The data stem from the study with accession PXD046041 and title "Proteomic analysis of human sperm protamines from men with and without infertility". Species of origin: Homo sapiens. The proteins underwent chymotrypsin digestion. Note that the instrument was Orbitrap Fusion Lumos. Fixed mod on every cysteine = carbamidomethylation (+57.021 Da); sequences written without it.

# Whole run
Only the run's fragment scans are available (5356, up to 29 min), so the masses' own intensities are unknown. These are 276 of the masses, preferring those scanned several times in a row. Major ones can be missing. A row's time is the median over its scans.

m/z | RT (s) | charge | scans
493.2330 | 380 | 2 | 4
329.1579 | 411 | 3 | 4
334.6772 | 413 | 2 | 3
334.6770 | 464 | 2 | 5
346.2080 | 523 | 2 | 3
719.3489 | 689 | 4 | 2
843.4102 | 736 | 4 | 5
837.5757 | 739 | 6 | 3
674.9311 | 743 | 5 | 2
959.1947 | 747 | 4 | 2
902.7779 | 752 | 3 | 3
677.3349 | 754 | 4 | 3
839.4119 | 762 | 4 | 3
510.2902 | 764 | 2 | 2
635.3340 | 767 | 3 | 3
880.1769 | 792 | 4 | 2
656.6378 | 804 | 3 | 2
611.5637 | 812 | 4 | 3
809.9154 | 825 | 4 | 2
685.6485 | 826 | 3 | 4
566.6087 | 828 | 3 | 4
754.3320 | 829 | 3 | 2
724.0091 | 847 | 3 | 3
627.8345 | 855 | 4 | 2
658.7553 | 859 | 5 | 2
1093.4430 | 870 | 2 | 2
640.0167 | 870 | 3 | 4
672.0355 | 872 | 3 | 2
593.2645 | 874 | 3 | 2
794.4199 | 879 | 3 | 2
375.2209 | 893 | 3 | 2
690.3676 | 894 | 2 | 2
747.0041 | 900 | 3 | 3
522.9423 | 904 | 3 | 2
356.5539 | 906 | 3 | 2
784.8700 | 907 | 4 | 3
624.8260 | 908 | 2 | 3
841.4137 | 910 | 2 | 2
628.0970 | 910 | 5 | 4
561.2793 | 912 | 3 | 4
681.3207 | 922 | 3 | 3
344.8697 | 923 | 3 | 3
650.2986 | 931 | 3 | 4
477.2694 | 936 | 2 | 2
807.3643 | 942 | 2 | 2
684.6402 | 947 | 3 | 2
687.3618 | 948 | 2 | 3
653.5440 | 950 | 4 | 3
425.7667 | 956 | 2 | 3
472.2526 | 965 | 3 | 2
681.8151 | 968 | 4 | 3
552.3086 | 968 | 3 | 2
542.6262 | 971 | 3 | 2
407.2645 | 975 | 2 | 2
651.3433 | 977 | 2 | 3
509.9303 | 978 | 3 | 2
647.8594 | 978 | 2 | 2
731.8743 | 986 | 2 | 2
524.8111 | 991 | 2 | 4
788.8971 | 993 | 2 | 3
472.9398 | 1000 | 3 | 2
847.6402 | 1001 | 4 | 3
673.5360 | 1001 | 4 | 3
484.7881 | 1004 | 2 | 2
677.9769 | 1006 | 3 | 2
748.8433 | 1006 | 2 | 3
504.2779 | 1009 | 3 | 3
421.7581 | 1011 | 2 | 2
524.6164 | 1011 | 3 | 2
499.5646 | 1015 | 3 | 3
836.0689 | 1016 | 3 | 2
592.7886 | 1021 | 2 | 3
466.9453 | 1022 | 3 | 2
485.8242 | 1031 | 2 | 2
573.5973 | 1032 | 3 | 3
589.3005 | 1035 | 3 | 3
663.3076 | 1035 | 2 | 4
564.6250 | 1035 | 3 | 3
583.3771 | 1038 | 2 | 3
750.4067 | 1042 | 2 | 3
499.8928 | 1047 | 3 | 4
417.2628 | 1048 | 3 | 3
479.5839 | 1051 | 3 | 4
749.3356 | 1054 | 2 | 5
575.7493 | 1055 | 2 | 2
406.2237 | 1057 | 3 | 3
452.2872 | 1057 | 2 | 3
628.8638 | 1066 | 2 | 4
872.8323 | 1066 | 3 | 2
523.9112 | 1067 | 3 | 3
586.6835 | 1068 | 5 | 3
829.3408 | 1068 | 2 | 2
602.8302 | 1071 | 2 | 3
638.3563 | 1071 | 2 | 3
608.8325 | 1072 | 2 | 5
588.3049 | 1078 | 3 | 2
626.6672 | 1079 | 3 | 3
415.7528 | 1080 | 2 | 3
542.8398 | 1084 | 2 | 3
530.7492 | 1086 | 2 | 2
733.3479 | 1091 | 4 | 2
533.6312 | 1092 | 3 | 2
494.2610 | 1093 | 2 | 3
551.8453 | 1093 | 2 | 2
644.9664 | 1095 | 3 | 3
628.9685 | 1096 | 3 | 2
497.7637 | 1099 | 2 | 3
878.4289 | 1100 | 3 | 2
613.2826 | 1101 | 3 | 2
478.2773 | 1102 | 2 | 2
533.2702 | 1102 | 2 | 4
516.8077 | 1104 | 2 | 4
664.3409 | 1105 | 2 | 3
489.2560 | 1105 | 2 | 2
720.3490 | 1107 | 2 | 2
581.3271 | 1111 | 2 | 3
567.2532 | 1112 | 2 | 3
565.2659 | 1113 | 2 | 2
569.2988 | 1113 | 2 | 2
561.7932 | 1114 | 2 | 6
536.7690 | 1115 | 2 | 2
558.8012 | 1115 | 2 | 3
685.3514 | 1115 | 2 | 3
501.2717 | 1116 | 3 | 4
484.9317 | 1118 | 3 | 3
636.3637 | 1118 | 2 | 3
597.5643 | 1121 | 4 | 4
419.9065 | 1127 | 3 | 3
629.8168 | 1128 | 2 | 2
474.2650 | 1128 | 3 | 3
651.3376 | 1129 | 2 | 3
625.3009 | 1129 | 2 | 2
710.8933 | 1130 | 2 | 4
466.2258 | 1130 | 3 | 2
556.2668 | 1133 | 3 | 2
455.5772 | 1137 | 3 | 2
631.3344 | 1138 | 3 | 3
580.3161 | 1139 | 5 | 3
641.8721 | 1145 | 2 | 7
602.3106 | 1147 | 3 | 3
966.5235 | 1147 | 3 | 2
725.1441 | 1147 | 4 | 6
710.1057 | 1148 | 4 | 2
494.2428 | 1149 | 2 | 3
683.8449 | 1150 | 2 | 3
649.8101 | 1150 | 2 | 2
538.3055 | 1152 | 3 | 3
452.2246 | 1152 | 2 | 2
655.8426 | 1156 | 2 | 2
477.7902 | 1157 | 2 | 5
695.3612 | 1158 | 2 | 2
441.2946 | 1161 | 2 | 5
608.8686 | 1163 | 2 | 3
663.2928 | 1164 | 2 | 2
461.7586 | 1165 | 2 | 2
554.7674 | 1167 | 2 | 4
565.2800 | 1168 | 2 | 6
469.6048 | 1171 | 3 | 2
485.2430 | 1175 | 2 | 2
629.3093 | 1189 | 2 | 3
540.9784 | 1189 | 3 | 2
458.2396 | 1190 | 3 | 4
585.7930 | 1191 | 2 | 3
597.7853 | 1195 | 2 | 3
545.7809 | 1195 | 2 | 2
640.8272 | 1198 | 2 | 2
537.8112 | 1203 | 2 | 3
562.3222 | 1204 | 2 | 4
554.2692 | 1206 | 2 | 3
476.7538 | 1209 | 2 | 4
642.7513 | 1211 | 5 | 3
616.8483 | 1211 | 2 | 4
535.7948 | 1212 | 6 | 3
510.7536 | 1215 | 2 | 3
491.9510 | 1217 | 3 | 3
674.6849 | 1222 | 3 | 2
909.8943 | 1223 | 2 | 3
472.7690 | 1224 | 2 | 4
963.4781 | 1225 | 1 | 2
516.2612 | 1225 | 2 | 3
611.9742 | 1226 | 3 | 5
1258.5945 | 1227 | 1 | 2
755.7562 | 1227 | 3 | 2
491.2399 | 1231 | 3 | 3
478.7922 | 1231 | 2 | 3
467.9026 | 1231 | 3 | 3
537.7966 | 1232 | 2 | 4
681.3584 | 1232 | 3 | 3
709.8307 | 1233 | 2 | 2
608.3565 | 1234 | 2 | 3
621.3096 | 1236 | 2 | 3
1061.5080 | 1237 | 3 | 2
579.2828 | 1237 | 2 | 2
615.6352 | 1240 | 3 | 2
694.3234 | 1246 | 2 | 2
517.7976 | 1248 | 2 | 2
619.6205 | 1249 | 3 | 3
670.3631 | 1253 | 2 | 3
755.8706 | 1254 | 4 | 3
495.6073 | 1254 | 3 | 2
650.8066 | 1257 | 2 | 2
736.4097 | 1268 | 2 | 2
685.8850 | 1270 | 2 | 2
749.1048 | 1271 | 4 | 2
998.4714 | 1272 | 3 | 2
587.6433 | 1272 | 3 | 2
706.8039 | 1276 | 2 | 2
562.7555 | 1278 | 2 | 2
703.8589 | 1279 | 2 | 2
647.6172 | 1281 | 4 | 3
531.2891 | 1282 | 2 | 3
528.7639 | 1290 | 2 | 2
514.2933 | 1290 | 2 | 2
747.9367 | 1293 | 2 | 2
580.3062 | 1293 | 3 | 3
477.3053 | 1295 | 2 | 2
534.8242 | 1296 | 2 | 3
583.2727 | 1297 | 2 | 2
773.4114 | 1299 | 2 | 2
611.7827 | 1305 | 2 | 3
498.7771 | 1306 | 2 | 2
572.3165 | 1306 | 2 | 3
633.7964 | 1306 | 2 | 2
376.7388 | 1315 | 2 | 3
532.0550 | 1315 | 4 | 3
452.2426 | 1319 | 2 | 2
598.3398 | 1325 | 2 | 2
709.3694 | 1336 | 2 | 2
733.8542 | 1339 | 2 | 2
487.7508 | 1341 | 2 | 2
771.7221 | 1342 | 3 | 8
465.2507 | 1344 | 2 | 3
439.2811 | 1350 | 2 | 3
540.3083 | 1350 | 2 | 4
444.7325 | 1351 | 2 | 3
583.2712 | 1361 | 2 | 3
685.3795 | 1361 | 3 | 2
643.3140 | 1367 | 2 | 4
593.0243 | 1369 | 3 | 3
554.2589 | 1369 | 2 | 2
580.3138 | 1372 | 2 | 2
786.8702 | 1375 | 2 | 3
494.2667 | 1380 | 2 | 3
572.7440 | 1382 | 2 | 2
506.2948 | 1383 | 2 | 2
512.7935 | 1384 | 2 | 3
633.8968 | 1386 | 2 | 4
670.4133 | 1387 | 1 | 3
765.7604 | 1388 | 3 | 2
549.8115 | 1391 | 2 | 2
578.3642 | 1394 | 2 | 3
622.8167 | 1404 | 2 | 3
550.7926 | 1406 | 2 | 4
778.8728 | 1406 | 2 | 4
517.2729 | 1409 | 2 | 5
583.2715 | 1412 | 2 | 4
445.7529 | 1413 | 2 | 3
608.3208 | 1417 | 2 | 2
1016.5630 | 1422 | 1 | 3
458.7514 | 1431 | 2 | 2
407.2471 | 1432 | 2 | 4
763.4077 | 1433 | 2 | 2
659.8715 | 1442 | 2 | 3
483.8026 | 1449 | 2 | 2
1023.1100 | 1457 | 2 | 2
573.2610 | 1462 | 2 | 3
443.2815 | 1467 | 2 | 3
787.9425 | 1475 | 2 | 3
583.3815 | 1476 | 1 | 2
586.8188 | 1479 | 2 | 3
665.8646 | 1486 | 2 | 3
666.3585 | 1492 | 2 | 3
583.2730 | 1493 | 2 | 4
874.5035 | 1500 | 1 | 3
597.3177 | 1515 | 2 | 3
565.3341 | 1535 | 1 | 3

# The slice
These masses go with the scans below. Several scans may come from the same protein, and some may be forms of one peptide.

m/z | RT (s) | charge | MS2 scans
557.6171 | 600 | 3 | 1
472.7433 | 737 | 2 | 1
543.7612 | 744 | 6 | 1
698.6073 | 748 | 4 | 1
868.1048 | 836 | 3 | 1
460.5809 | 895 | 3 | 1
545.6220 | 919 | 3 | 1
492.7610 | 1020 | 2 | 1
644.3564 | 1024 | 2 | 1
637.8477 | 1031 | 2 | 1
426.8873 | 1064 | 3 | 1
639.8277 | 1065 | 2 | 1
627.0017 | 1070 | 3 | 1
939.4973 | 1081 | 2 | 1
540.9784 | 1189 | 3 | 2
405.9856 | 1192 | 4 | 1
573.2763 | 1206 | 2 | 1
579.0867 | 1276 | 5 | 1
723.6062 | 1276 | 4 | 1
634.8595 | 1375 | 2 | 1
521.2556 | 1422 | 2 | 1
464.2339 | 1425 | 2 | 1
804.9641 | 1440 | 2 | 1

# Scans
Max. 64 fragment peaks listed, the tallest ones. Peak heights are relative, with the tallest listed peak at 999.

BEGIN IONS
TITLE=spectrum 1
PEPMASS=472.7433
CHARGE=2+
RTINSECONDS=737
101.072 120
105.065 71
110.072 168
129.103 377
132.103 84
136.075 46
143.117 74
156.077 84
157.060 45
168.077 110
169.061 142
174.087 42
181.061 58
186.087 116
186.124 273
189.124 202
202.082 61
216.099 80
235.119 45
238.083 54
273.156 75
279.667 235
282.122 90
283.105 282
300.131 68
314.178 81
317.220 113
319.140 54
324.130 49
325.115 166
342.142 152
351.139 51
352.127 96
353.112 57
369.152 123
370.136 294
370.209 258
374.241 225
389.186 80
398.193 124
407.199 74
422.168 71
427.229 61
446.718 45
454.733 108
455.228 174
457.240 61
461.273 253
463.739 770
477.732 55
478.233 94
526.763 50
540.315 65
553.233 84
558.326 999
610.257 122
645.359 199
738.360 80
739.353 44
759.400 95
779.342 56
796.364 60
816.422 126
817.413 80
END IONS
Leading candidate: QGNSPSGKGL
Assignment confidence: weak
Competing matches: QGNSPSGKGI [weak]
Leucine and isoleucine cannot be told apart here.
Source protein: Semenogelin-1 (SEMG1, P04279) (or a close relative)
Ion assignments for the first candidate:
mz,ion
101.072,a1
132.103,y1
168.077,b2-H2O
169.061,b2-NH3
174.087,int NS-CO
186.087,b2
186.124,int GK
189.124,y2
202.082,int NS
273.156,int SGK
279.667,y6(2+)
282.122,b3-H2O
283.105,b3-NH3
300.131,b3
314.178,y7-H2O(2+)
317.220,y3
369.152,b4-H2O
370.136,b4-NH3
370.209,int PSGK
374.241,y4
398.193,b9-H2O(2+)
407.199,b9(2+)
427.229,int PSGKG
461.273,y5
463.739,p-H2O(2+)
540.315,y6-H2O
553.233,b6-H2O
558.326,y6
610.257,b7-H2O
645.359,y7
738.360,b8-H2O
759.400,y8
796.364,b9-NH3
816.422,y9

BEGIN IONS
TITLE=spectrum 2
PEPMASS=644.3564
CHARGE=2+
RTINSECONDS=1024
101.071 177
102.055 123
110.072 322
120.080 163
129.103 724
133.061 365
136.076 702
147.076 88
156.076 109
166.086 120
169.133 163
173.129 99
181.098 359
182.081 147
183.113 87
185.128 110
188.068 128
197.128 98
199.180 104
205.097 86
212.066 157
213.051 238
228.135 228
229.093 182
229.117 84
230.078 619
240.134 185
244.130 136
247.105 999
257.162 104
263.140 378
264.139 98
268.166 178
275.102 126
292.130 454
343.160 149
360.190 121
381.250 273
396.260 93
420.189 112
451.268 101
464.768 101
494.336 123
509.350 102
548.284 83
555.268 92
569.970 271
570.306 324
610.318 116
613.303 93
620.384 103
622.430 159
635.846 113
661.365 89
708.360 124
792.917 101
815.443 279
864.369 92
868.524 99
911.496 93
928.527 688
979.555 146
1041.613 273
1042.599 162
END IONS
Leading candidate: YQQKPVALINN
Assignment confidence: very strong
Source protein: Kappa-casein (CSN3, P02668, Bos taurus), a common contaminant
Ion assignments:
mz,ion
101.071,immonium Q
133.061,y1
136.076,immonium Y
169.133,int PV-CO
185.128,int AL
197.128,int PV
228.135,int IN
229.093,y2-H2O
230.078,y2-NH3
247.105,y2
257.162,int QK
268.166,int PVA
275.102,b2-NH3
292.130,b2
343.160,y3-NH3
360.190,y3
381.250,int PVAL
396.260,int KPVA
420.189,b3
464.768,b8(2+)
494.336,int PVALI
548.284,b4
635.846,p-NH3(2+)
815.443,b7
868.524,y8
911.496,b8-NH3
928.527,b8
979.555,y9-NH3
1041.613,b9

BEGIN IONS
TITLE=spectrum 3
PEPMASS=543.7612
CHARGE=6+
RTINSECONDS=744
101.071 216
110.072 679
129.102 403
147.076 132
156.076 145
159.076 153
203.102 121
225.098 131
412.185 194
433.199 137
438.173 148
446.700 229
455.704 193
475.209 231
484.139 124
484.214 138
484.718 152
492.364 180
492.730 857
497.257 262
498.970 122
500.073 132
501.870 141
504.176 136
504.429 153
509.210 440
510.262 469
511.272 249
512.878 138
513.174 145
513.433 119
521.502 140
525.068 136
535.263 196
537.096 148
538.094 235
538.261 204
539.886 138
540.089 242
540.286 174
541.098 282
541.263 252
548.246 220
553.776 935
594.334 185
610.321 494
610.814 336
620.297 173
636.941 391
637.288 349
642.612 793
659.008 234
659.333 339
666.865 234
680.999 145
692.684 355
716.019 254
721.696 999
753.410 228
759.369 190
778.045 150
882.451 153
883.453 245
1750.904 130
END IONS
Leading candidate: HGENAKGESGQSTNREQDLLSHEQKGRHQ
Assignment confidence: very strong
Source protein: Semenogelin-1 (SEMG1, P04279)
Ion assignments:
mz,ion
101.071,immonium Q
110.072,immonium H
147.076,y1
225.098,int SH
412.185,b8(2+)
438.173,b4
446.700,b9-H2O(2+)
455.704,b9(2+)
475.209,b10-H2O(2+)
484.214,b10(2+)
484.718,b10(2+) iso1
497.257,y4
509.210,b5
510.262,y8(2+)
548.246,b11(2+)
553.776,y9(2+)
610.321,y10(2+)
642.612,b18(3+)
659.008,y16(3+)
666.865,y11(2+)
692.684,y17(3+)
721.696,y18(3+)
753.410,y6
882.451,y7

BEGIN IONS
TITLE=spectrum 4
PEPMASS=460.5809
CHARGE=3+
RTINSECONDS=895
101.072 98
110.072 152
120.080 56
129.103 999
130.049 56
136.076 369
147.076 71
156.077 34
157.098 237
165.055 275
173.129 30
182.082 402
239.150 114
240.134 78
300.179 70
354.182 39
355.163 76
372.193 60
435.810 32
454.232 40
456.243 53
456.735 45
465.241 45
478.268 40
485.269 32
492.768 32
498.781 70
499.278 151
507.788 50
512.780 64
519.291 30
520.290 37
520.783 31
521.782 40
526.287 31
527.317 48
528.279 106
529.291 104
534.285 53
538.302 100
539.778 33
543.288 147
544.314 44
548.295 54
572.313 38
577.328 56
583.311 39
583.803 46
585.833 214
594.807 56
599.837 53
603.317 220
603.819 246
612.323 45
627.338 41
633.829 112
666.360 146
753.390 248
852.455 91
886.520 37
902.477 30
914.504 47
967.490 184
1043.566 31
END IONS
Leading candidate: GVQKDVSQRSIY
Assignment confidence: very strong
Source protein: Semenogelin-1 (SEMG1, P04279)
Ion assignments:
mz,ion
101.072,immonium Q
129.103,a2
136.076,immonium Y
157.098,b2
182.082,y1
520.290,y4-H2O
528.279,b5
534.285,b10-H2O(2+)
538.302,y4
539.778,y9-NH3(2+)
543.288,b10(2+)
548.295,y9(2+)
599.837,b11(2+)
603.317,y10-H2O(2+)
603.819,y10-NH3(2+)
612.323,y10(2+)
627.338,b6
666.360,y5
753.390,y6
852.455,y7
967.490,y8

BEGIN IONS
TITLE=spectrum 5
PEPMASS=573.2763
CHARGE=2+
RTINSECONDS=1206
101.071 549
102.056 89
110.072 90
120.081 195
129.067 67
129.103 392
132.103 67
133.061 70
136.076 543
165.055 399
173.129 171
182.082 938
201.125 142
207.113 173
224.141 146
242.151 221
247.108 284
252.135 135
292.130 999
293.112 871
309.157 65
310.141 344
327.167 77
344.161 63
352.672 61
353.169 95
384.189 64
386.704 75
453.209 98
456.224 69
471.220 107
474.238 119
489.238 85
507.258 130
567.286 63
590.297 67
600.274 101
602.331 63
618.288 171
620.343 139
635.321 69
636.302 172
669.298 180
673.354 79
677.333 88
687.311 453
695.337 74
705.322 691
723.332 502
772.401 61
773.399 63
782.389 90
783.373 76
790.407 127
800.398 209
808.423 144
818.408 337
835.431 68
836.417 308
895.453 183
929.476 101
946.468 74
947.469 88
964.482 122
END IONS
Leading candidate: ESKGSFSIQY
Assignment confidence: very strong
Source protein: Semenogelin-1 (SEMG1, P04279)
Ion assignments:
mz,ion
101.071,immonium Q
102.056,a1
120.081,immonium F
136.076,immonium Y
173.129,int SI-CO
182.082,y1
201.125,int SI
242.151,int IQ
292.130,y2-H2O
293.112,y2-NH3
310.141,y2
327.167,b3-H2O
353.169,b7-H2O(2+)
384.189,b4-H2O
471.220,b5-H2O
489.238,b5
618.288,b6-H2O
636.302,b6
695.337,a7
705.322,b7-H2O
723.332,b7
783.373,y7-H2O
808.423,a8
818.408,b8-H2O
836.417,b8
929.476,y8
946.468,b9-H2O
947.469,b9-H2O iso1
964.482,b9

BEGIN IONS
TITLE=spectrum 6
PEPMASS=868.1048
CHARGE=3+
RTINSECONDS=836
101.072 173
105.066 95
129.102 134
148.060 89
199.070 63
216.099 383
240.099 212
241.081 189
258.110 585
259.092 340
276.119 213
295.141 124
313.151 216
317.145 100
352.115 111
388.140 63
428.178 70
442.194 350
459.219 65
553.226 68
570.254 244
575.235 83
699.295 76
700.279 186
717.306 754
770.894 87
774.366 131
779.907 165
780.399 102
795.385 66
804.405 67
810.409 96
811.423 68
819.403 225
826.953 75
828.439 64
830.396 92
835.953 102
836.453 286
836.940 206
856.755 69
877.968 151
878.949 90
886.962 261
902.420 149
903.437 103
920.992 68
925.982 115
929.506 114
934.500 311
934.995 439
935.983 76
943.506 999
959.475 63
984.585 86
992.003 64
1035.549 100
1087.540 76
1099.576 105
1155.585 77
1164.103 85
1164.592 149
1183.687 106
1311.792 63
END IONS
Leading candidate: SQTEEKAQGKSQKQITIPSQEQE
Assignment confidence: very strong
Source protein: Semenogelin-1 (SEMG1, P04279)
Ion assignments:
mz,ion
101.072,immonium Q
148.060,y1
199.070,b2-NH3
216.099,b2
258.110,y2-H2O
259.092,y2-NH3
276.119,y2
295.141,int PSQ-H2O
313.151,int PSQ
317.145,b3
388.140,y3-NH3
428.178,b4-H2O
442.194,int PSQE
570.254,int PSQEQ
575.235,b5
699.295,y6-H2O
700.279,y6-NH3
717.306,y6
770.894,b14-H2O(2+)
774.366,b7
779.907,b14(2+)
830.396,y7
877.968,b16-H2O(2+)
886.962,b16(2+)
902.420,b8
934.500,b17-H2O(2+)
934.995,b17-NH3(2+)
943.506,b17(2+)
1035.549,b19(2+)
1087.540,b10
1099.576,b20(2+)
1155.585,b21-NH3(2+)
1164.103,b21(2+)

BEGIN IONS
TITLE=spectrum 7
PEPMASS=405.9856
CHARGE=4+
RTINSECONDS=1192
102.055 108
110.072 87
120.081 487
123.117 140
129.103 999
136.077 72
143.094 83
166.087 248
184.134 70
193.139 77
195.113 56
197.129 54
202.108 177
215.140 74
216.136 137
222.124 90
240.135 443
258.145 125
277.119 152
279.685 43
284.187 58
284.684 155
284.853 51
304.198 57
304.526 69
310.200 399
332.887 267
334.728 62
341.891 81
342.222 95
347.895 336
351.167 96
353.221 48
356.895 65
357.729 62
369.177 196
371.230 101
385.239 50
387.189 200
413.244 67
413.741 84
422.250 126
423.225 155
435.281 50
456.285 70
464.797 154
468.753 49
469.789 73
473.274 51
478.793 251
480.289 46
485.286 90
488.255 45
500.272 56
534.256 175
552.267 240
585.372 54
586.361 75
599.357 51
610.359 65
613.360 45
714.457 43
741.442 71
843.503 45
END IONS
Leading candidate: SKKELKELLEKEF
Assignment confidence: very strong
Source protein: Filaggrin (FLG, P20930), a common contaminant
Ion assignments:
mz,ion
102.055,immonium E
120.081,immonium F
166.087,y1
216.136,b2
277.119,y2-H2O
353.221,int KEL-H2O
357.729,b6(2+)
369.177,int EKE-H2O
371.230,int KEL
387.189,int EKE
413.244,b7-H2O(2+)
413.741,b7-NH3(2+)
422.250,b7(2+)
423.225,y3
469.789,b8-H2O(2+)
473.274,b4
478.793,b8(2+)
500.272,int ELKE
534.256,y4-H2O
552.267,y4
586.361,b5
714.457,b6
843.503,b7

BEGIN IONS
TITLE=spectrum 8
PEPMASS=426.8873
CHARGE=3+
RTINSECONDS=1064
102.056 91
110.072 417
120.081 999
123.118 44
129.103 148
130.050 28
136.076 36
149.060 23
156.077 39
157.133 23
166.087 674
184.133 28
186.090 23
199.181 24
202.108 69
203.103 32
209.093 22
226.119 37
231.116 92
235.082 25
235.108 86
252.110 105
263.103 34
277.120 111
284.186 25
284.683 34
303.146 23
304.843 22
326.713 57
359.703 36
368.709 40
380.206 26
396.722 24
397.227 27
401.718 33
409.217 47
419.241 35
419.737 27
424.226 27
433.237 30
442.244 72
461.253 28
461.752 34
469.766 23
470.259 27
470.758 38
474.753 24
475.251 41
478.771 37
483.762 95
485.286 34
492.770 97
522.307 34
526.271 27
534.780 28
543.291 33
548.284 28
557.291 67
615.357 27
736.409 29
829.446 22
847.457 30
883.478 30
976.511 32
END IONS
Leading candidate: HNKKIDFTEF
Assignment confidence: very strong
Source protein: Filaggrin (FLG, P20930), a common contaminant
Ion assignments:
mz,ion
102.056,immonium E
110.072,immonium H
120.081,immonium F
166.087,y1
235.082,b2-NH3
235.108,int DF-CO
252.110,b2
263.103,int DF
277.120,y2-H2O
359.703,b6-H2O(2+)
368.709,b6(2+)
380.206,b3
433.237,b7-H2O(2+)
442.244,b7(2+)
483.762,b8-H2O(2+)
492.770,b8(2+)
548.284,b9-H2O(2+)
557.291,b9(2+)
736.409,b6
883.478,b7

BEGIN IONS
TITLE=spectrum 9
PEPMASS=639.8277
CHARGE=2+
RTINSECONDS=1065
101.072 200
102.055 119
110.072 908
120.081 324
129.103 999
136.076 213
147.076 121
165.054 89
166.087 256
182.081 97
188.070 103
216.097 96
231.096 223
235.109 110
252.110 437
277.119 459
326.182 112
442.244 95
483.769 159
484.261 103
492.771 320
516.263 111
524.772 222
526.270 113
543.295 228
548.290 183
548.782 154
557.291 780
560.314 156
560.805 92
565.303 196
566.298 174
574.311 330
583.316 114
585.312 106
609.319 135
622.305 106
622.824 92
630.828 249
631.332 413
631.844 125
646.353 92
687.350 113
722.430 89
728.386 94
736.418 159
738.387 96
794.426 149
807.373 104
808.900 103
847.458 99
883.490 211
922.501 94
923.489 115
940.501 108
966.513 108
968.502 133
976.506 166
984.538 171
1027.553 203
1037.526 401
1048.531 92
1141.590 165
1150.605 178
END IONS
Same neutral mass as scan 8, at another charge and at about the same time. Shared peaks include that scan's b2, b6, b7, b7(2+), b8(2+), b9(2+) and y1.
Leading candidate: HNKKIDFTEF
Assignment confidence: very strong
Source protein: Filaggrin (FLG, P20930), a common contaminant
Ion assignments:
mz,ion
102.055,immonium E
110.072,immonium H
120.081,immonium F
166.087,y1
252.110,b2
277.119,y2-H2O
442.244,b7(2+)
483.769,b8-H2O(2+)
484.261,b8-NH3(2+)
492.771,b8(2+)
548.290,b9-H2O(2+)
548.782,b9-NH3(2+)
557.291,b9(2+)
630.828,p-H2O(2+)
736.418,b6
883.490,b7
966.513,b8-H2O
984.538,b8
1027.553,y8
1141.590,y9

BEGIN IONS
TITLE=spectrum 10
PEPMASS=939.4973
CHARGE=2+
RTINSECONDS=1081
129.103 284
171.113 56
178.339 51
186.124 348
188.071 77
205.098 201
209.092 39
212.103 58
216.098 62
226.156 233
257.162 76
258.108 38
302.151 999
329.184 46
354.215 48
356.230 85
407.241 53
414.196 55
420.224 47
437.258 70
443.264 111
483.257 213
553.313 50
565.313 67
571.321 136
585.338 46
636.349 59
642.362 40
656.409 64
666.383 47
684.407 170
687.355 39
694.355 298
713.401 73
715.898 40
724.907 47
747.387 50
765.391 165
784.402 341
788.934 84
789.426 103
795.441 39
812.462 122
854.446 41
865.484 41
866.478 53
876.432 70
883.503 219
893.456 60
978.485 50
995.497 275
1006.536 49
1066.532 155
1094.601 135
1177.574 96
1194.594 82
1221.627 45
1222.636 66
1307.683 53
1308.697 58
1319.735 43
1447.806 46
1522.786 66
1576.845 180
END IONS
Leading candidate: VAGKSQIQAPNPKQEPW
Assignment confidence: very strong
Source protein: Semenogelin-1 (SEMG1, P04279)
Ion assignments:
mz,ion
171.113,b2
186.124,int GK
205.098,y1
212.103,int PN
216.098,int SQ
226.156,int PK
257.162,int KQ
258.108,int QE
302.151,y2
329.184,int SQI
354.215,int PKQ
356.230,b4
443.264,b5
483.257,int PKQE
553.313,b6-H2O
565.313,int PNPKQ
571.321,b6
656.409,a7
684.407,b7
687.355,y5
694.355,int PNPKQE
715.898,b14-NH3(2+)
784.402,y6
788.934,b15(2+)
795.441,b8-NH3
812.462,b8
854.446,y15(2+)
865.484,b9-H2O
866.478,b9-NH3
883.503,b9
995.497,y8
1066.532,y9
1094.601,b11
1177.574,y10-NH3
1194.594,y10
1307.683,y11
1308.697,y11 iso1
1319.735,b13
1447.806,b14
1576.845,b15

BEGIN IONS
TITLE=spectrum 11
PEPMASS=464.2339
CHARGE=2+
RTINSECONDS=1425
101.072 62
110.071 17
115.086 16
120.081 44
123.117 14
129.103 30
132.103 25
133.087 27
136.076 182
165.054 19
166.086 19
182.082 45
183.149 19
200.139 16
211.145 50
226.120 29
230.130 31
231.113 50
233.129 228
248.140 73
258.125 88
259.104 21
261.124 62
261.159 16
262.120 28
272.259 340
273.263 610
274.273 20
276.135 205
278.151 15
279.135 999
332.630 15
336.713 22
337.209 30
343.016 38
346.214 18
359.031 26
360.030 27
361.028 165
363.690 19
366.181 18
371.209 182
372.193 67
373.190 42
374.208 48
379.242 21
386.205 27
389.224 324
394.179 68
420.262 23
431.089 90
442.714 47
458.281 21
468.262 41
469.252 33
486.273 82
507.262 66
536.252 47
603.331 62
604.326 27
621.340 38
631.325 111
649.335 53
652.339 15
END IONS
Leading candidate: QFLPYPY
Assignment confidence: very strong
Source protein: Kappa-casein (CSN3, P02668, Bos taurus), a common contaminant
Ion assignments:
mz,ion
101.072,a1
120.081,immonium F
136.076,immonium Y
182.082,y1
183.149,int LP-CO
211.145,int LP
248.140,a2
258.125,b2-H2O
261.124,y2-H2O
261.159,int FL
276.135,b2
279.135,y2
371.209,b3-H2O
372.193,b3-NH3
374.208,int LPY
389.224,b3
458.281,a4
468.262,b4-H2O
486.273,b4
621.340,a5
631.325,b5-H2O
649.335,b5
652.339,y5

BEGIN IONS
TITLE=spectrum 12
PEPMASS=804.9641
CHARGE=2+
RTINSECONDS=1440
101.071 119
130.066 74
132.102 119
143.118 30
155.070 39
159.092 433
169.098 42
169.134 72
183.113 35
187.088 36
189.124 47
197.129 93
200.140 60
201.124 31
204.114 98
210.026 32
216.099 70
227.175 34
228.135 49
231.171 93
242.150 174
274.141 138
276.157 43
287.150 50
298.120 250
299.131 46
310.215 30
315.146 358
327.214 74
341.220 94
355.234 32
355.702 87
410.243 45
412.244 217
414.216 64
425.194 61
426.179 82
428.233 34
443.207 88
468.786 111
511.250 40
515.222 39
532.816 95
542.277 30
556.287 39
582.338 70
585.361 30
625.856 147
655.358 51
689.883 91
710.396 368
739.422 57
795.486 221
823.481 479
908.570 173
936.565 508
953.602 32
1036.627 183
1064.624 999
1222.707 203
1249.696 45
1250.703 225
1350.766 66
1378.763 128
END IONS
Leading candidate: AVRSPAQILQWQVL
Assignment confidence: very strong
Source protein: Kappa-casein (CSN3, P02668, Bos taurus), a common contaminant
Ion assignments:
mz,ion
101.071,immonium Q
132.102,y1
143.118,a2
159.092,immonium W
169.098,int PA
200.140,int QV-CO
227.175,int IL
228.135,int QV
231.171,y2
242.150,int QI
287.150,int QW-CO
315.146,int QW
327.214,b3
341.220,y3-H2O
355.234,int QIL
355.702,b7(2+)
410.243,int PAQI
412.244,b8(2+)
414.216,int WQV
428.233,int LQW
443.207,int QWQ
468.786,b9(2+)
532.816,b10(2+)
542.277,int QWQV
556.287,int LQWQ
582.338,b6
625.856,b11(2+)
689.883,b12(2+)
710.396,b7
739.422,b13(2+)
795.486,a8
823.481,b8
908.570,a9
936.565,b9
1036.627,a10
1064.624,b10
1222.707,a11
1250.703,b11
1350.766,a12
1378.763,b12

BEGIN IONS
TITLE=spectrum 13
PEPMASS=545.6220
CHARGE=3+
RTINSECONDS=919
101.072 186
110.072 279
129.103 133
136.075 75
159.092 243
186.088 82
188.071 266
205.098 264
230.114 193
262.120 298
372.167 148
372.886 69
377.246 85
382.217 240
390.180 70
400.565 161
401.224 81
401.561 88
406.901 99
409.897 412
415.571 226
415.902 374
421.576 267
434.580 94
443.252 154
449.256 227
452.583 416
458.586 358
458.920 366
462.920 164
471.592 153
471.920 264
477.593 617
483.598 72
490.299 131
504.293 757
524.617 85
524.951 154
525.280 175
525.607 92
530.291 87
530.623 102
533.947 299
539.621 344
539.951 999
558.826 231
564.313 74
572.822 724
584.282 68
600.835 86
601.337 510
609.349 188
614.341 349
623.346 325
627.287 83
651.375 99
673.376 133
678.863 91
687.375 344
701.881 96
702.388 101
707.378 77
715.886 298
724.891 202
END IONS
Leading candidate: RIRQNLPEHTQGW
Assignment confidence: strong
Source protein: Protein FAM209A (FAM209A, Q5JX71) (or a close relative)
Ion assignments:
mz,ion
101.072,immonium Q
110.072,immonium H
159.092,immonium W
205.098,y1
262.120,y2
372.167,y3-H2O
390.180,y3
504.293,b8(2+)
539.621,p-H2O(3+)
539.951,p-NH3(3+)
564.313,b9-NH3(2+)
572.822,b9(2+)
614.341,b10-H2O(2+)
623.346,b10(2+)
651.375,b5-NH3
678.863,b11-NH3(2+)
687.375,b11(2+)
707.378,b12-NH3(2+)
715.886,b12(2+)

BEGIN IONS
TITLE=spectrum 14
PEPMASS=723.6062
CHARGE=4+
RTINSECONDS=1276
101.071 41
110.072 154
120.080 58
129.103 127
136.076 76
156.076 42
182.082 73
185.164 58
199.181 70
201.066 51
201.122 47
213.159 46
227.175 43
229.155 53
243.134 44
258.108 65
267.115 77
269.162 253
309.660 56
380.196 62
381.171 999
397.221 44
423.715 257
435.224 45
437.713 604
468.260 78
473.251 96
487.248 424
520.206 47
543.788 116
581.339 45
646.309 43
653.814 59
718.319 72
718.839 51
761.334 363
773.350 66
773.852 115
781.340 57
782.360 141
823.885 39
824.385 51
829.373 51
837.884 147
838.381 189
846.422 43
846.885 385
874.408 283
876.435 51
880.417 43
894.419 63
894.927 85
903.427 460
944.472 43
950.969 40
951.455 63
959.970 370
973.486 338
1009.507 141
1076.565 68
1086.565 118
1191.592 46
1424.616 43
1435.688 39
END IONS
Leading candidate: HGSHGGLDIVIIEQEDDSDRHLAQHL
Assignment confidence: very strong
Source protein: Semenogelin-1 (SEMG1, P04279)
Ion assignments:
mz,ion
101.071,immonium Q
110.072,immonium H
185.164,int IV-CO
199.181,int II-CO
213.159,int IV
227.175,int II
243.134,int IE
258.108,b6-H2O(2+)
267.115,b6(2+)
269.162,y2
380.196,y3-NH3
381.171,b8(2+)
397.221,y3
437.713,b9(2+)
468.260,y4
487.248,b10(2+)
543.788,b11(2+)
581.339,y5
646.309,b7
653.814,y11(2+)
761.334,b8
773.350,y13-H2O(2+)
773.852,y13-NH3(2+)
782.360,y13(2+)
837.884,y14-H2O(2+)
838.381,y14-NH3(2+)
846.422,a9
846.885,y14(2+)
874.408,b9
894.419,y15-H2O(2+)
894.927,y15-H2O(2+) iso1
903.427,y15(2+)
950.969,y16-H2O(2+)
951.455,y16-NH3(2+)
959.970,y16(2+)
973.486,b10
1009.507,y17(2+)
1076.565,y9
1086.565,b11
1191.592,y10

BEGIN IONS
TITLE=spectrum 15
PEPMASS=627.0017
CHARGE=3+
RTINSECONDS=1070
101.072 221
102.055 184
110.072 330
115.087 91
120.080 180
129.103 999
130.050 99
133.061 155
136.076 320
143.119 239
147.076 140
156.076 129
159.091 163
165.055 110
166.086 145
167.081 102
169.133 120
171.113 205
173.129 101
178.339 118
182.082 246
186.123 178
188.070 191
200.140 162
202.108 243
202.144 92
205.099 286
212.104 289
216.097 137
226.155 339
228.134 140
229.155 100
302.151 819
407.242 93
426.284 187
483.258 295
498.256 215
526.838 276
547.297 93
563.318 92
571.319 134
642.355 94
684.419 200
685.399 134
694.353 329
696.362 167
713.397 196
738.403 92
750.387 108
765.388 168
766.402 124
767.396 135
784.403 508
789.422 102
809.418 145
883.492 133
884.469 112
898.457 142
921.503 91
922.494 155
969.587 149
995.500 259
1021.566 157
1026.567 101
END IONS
Leading candidate: VAGKSQIQAPNPKQEPW selected as M+1
Assignment confidence: very strong
Source protein: Semenogelin-1 (SEMG1, P04279)
Ion assignments:
mz,ion
101.072,immonium Q
102.055,immonium E
143.119,a2
159.091,immonium W
171.113,b2
200.140,a3
205.099,y1
228.134,b3
302.151,y2
483.258,int PKQE
498.256,y8(2+)
571.319,b6
694.353,int PNPKQE
766.402,y6-H2O
784.403,y6
883.492,b9
898.457,y7
995.500,y8

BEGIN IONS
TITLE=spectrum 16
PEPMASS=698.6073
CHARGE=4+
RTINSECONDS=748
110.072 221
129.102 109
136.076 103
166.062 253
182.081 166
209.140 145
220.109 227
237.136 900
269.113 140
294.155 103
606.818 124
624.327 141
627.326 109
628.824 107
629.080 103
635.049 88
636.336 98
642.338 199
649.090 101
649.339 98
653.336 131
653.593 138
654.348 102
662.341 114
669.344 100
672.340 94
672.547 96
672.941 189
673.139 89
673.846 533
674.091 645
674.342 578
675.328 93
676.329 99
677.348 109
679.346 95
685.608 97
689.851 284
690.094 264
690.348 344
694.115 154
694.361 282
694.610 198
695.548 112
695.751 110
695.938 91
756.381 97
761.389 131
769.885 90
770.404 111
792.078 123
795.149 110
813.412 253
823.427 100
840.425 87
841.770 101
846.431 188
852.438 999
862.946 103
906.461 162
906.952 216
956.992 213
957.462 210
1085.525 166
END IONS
Leading candidate: VHGLSKEQTSVSGAQKGRKQGGSQSSY
Assignment confidence: strong
Source protein: Semenogelin-1 (SEMG1, P04279)
Ion assignments:
mz,ion
110.072,immonium H
136.076,immonium Y
182.081,y1
209.140,a2
237.136,b2
269.113,y2
294.155,b3
627.326,b12(2+)
694.115,p-H2O(4+)
694.361,p-NH3(4+)
694.610,p-NH3(4+) iso1
769.885,y15(2+)
813.412,y16(2+)
841.770,b25(3+)
852.438,y25(3+)
862.946,y17(2+)
906.461,y18(2+)
956.992,y19(2+)
1085.525,y21(2+)

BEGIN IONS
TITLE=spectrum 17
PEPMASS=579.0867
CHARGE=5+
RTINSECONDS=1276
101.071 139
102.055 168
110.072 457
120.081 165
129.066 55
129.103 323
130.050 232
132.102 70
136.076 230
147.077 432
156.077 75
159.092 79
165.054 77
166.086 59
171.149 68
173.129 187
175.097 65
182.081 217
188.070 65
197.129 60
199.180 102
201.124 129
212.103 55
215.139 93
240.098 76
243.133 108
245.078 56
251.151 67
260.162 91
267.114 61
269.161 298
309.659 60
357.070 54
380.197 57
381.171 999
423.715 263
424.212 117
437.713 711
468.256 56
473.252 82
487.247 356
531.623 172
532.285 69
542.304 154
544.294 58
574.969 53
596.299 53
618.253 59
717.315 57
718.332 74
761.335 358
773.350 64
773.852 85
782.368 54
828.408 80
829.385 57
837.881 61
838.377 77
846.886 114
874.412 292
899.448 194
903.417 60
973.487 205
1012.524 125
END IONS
The same neutral mass as scan 14, in a different charge state and at about the same time. Recurring here: scan 14's b9(2+), b10, b10(2+), y2, y4, y13(2+), y14(2+) and y15(2+).
Leading candidate: HGSHGGLDIVIIEQEDDSDRHLAQHL
Assignment confidence: strong
Source protein: Semenogelin-1 (SEMG1, P04279)
Ion assignments:
mz,ion
101.071,immonium Q
102.055,immonium E
110.072,immonium H
132.102,y1
215.139,int IE-CO
243.133,int IE
245.078,int ED
251.151,y2-H2O
267.114,b6(2+)
269.161,y2
380.197,y3-NH3
381.171,b8(2+)
437.713,b9(2+)
468.256,y4
487.247,b10(2+)
596.299,y10(2+)
718.332,y12(2+)
761.335,b8
773.350,y13-H2O(2+)
773.852,y13-NH3(2+)
782.368,y13(2+)
837.881,y14-H2O(2+)
838.377,y14-NH3(2+)
846.886,y14(2+)
874.412,b9
903.417,y15(2+)
973.487,b10

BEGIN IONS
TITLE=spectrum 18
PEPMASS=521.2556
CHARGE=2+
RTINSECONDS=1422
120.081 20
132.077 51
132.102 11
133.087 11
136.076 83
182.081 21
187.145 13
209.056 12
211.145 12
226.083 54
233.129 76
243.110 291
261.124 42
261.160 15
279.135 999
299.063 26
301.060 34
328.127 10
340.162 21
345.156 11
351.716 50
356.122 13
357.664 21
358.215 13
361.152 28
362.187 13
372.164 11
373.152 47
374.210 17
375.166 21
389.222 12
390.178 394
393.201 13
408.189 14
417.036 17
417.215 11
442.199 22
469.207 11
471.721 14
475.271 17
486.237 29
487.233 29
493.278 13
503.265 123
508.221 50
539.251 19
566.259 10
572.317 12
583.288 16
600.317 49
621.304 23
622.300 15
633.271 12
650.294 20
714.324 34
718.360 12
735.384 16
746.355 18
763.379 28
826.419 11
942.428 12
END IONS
Relative to scan 11, the neutral mass is about 114.04 Da heavier. Shared peaks include that scan's y1 and y2. Moved by the same mass: that scan's b2 to 390.178 (b3 here), b3 to 503.265 (b4 here), b4 to 600.317 (b5 here), b5 to 763.379 (b6 here).
Leading candidate: NQFLPYPY
Assignment confidence: very strong
Source protein: Kappa-casein (CSN3, P02668, Bos taurus), a common contaminant
Ion assignments:
mz,ion
120.081,immonium F
136.076,immonium Y
182.081,y1
211.145,int LP
226.083,b2-NH3
243.110,b2
261.124,y2-H2O
261.160,int FL
279.135,y2
358.215,int FLP
362.187,a3
372.164,b3-H2O
373.152,b3-NH3
374.210,int LPY
389.222,int QFL
390.178,b3
442.199,y3
475.271,a4
486.237,b4-NH3
503.265,b4
539.251,y4
572.317,a5
583.288,b5-NH3
600.317,b5
735.384,a6
746.355,b6-NH3
763.379,b6

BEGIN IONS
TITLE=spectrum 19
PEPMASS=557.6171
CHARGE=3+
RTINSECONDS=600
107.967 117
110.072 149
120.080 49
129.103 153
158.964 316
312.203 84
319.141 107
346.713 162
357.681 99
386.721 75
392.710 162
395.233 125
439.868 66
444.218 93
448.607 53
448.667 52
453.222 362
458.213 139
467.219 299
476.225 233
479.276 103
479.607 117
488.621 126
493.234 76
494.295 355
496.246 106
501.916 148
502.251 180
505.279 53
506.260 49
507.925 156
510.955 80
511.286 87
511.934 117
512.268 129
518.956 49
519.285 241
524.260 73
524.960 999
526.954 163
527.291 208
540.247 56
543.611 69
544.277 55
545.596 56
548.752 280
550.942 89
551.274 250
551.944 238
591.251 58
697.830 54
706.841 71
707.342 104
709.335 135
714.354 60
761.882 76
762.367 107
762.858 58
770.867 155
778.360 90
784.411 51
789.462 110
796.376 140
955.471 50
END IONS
Leading candidate: KQEGRDHDKSKGHF selected as M+2
Assignment confidence: very weak
Source protein: Semenogelin-1 (SEMG1, P04279) (or a close relative), if the peptide is right
Ion assignments:
mz,ion
110.072,immonium H
120.080,b2-H2O(2+)
357.681,b6(2+)
550.942,p-H2O(3+)
551.274,p-NH3(3+)
697.830,y12-H2O(2+)
706.841,y12(2+)
707.342,y12(2+) iso1
714.354,b6
770.867,y13(2+)
955.471,y8

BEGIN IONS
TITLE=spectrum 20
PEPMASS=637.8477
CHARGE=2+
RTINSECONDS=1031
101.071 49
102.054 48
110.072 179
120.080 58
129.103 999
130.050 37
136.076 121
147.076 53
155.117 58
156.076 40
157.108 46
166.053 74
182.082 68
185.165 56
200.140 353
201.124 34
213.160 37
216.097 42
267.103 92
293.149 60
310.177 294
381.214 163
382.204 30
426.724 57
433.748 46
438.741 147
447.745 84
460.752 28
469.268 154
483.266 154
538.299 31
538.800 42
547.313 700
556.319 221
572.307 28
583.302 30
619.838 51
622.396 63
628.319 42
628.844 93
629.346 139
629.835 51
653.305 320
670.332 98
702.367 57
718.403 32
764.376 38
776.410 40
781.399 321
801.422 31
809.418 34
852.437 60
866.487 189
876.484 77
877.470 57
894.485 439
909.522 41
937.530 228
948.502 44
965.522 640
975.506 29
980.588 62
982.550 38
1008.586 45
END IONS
Leading candidate: RFFSDKIAKY
Assignment confidence: very strong
Source protein: Kappa-casein (CSN3, P02668, Bos taurus), a common contaminant
Ion assignments:
mz,ion
120.080,immonium F
136.076,immonium Y
182.082,y1
200.140,int AK
293.149,y2-NH3
310.177,y2
381.214,y3
438.741,b7-H2O(2+)
447.745,b7(2+)
483.266,b8(2+)
538.800,b9-NH3(2+)
547.313,b9(2+)
622.396,y5
628.844,p-H2O(2+)
629.346,p-H2O(2+) iso1
653.305,b5
764.376,b6-NH3
781.399,b6
866.487,a7
894.485,b7
937.530,a8
948.502,b8-NH3
965.522,b8

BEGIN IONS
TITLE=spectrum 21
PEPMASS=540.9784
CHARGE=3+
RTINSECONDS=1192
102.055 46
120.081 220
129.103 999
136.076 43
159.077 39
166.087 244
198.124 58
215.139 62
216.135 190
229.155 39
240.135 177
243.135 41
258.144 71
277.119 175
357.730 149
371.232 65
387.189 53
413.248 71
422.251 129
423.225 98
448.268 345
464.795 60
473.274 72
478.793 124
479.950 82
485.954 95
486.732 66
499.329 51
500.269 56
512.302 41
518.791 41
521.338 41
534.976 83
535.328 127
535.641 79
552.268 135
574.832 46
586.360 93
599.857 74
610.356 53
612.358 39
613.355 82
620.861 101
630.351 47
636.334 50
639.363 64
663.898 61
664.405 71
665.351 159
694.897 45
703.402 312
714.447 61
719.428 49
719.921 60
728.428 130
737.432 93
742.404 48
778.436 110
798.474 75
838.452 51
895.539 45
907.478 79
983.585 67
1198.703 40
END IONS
Same neutral mass as scan 7, in a different charge state and at about the same time. The peaks in common include that scan's b5, b6, b6(2+), b7(2+), b8(2+), y1, y3 and y4.
Leading candidate: SKKELKELLEKEF
Assignment confidence: very strong
Source protein: Filaggrin (FLG, P20930), a common contaminant
Ion assignments:
mz,ion
102.055,immonium E
120.081,immonium F
166.087,y1
198.124,b2-H2O
215.139,int EL-CO
216.135,b2
240.135,int KE-H2O
243.135,int EL
258.144,int KE
277.119,y2-H2O
357.730,b6(2+)
371.232,int KEL
387.189,int EKE
413.248,b7-H2O(2+)
422.251,b7(2+)
423.225,y3
473.274,b4
478.793,b8(2+)
500.269,int ELKE
534.976,p-H2O(3+)
552.268,y4
574.832,y9(2+)
586.360,b5
599.857,b10(2+)
630.351,y10-H2O(2+)
663.898,b11(2+)
664.405,b11(2+) iso1
665.351,y5
694.897,y11-NH3(2+)
703.402,y11(2+)
714.447,b6
719.428,b12-H2O(2+)
719.921,b12-NH3(2+)
728.428,b12(2+)
778.436,y6
907.478,y7
1198.703,b10

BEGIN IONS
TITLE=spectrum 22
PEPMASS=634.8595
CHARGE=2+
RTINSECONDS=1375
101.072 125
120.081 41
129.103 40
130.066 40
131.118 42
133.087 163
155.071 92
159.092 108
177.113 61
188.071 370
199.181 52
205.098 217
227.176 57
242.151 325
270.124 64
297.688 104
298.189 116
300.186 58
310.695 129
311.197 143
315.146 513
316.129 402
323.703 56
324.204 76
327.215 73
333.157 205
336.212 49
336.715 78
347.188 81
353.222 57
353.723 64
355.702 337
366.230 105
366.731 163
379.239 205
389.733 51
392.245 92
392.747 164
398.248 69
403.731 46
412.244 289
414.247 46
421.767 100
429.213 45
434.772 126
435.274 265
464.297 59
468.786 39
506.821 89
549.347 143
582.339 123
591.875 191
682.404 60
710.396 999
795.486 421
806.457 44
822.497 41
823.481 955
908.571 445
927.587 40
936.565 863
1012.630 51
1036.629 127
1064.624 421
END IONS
Against scan 12, this peptide measures about 340.21 Da lighter. Recurring here: scan 12's b6, b7, b7(2+), b8, b8(2+), b9, b9(2+) and b10.
Leading candidate: AVRSPAQILQW
Assignment confidence: very strong
Source protein: Kappa-casein (CSN3, P02668, Bos taurus), a common contaminant
Ion assignments:
mz,ion
101.072,immonium Q
159.092,immonium W
199.181,int IL-CO
205.098,y1
227.176,int IL
242.151,int QI
315.146,y2-H2O
316.129,y2-NH3
327.215,b3
333.157,y2
347.188,b7-NH3(2+)
355.702,b7(2+)
403.731,b8-NH3(2+)
412.244,b8(2+)
414.247,b4
429.213,y3-NH3
468.786,b9(2+)
582.339,b6
682.404,a7
710.396,b7
795.486,a8
806.457,b8-NH3
823.481,b8
908.571,a9
936.565,b9
1036.629,a10
1064.624,b10

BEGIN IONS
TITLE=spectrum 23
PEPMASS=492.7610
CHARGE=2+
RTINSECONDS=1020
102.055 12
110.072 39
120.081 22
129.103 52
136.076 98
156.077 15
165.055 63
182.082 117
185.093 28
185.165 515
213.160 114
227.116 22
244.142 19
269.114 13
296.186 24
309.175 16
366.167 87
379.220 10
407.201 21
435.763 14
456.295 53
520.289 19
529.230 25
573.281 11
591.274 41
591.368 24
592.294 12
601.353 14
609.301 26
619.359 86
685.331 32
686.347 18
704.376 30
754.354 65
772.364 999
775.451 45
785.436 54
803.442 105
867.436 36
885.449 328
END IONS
Leading candidate: VLSRYPSY
Assignment confidence: very strong
Source protein: Kappa-casein (CSN3, P02668, Bos taurus), a common contaminant
Ion assignments:
mz,ion
136.076,immonium Y
182.082,y1
185.093,int PS
185.165,a2
213.160,b2
244.142,int SR
269.114,y2
366.167,y3
456.295,b4
520.289,int LSRY
529.230,y4
601.353,b5-H2O
619.359,b5
685.331,y5
754.354,y6-H2O
772.364,y6
775.451,a7
785.436,b7-H2O
803.442,b7
867.436,y7-H2O
885.449,y7

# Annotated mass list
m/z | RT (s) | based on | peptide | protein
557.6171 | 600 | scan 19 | KQEGRDHDKSKGHF selected as M+2 (only a guess) | SEMG1 (or a close relative), if the peptide is right
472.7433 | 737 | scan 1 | QGNSPSGKGL (I or L uncertain) | SEMG1 (or a close relative)
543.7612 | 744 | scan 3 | HGENAKGESGQSTNREQDLLSHEQKGRHQ | SEMG1
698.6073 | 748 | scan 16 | VHGLSKEQTSVSGAQKGRKQGGSQSSY | SEMG1
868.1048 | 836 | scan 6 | SQTEEKAQGKSQKQITIPSQEQE | SEMG1
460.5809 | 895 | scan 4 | GVQKDVSQRSIY | SEMG1
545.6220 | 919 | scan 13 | RIRQNLPEHTQGW | FAM209A (or a close relative)
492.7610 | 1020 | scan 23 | VLSRYPSY | CSN3 of Bos taurus, a contaminant
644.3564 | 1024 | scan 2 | YQQKPVALINN | CSN3 of Bos taurus, a contaminant
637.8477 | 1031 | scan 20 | RFFSDKIAKY | CSN3 of Bos taurus, a contaminant
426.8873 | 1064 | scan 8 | HNKKIDFTEF | FLG, a contaminant
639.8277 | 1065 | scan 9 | HNKKIDFTEF | FLG, a contaminant
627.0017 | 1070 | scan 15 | VAGKSQIQAPNPKQEPW selected as M+1 | SEMG1
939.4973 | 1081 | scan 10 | VAGKSQIQAPNPKQEPW | SEMG1
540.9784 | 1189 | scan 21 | SKKELKELLEKEF | FLG, a contaminant
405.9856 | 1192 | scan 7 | SKKELKELLEKEF | FLG, a contaminant
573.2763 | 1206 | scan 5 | ESKGSFSIQY | SEMG1
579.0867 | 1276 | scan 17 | HGSHGGLDIVIIEQEDDSDRHLAQHL | SEMG1
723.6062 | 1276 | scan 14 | HGSHGGLDIVIIEQEDDSDRHLAQHL | SEMG1
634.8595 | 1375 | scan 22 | AVRSPAQILQW | CSN3 of Bos taurus, a contaminant
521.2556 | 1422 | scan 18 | NQFLPYPY | CSN3 of Bos taurus, a contaminant
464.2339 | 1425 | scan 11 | QFLPYPY | CSN3 of Bos taurus, a contaminant
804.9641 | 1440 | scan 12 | AVRSPAQILQWQVL | CSN3 of Bos taurus, a contaminant

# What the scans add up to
- Scans 1, 3, 4, 5, 6, 10, 14, 15, 16 and 17: 8 peptides of Semenogelin-1 (SEMG1, P04279). These scans cover residues 58-67, 146-155, 168-194, 316-338, 364-375 and 382-453 of its 462 residues. 1 of the peptides could also come from a close relative. Scan 19 may belong here too.
- Scans 2, 11, 12, 18, 20, 22 and 23: 7 peptides of Kappa-casein (CSN3, P02668, Bos taurus), a common contaminant. These scans cover residues 37-46, 52-59, 64-81 and 87-100 of its 190 residues.
- Scans 7, 8, 9 and 21: 2 peptides of Filaggrin (FLG, P20930), a common contaminant. These scans cover residues 29-41 and 65-74 of its 4061 residues.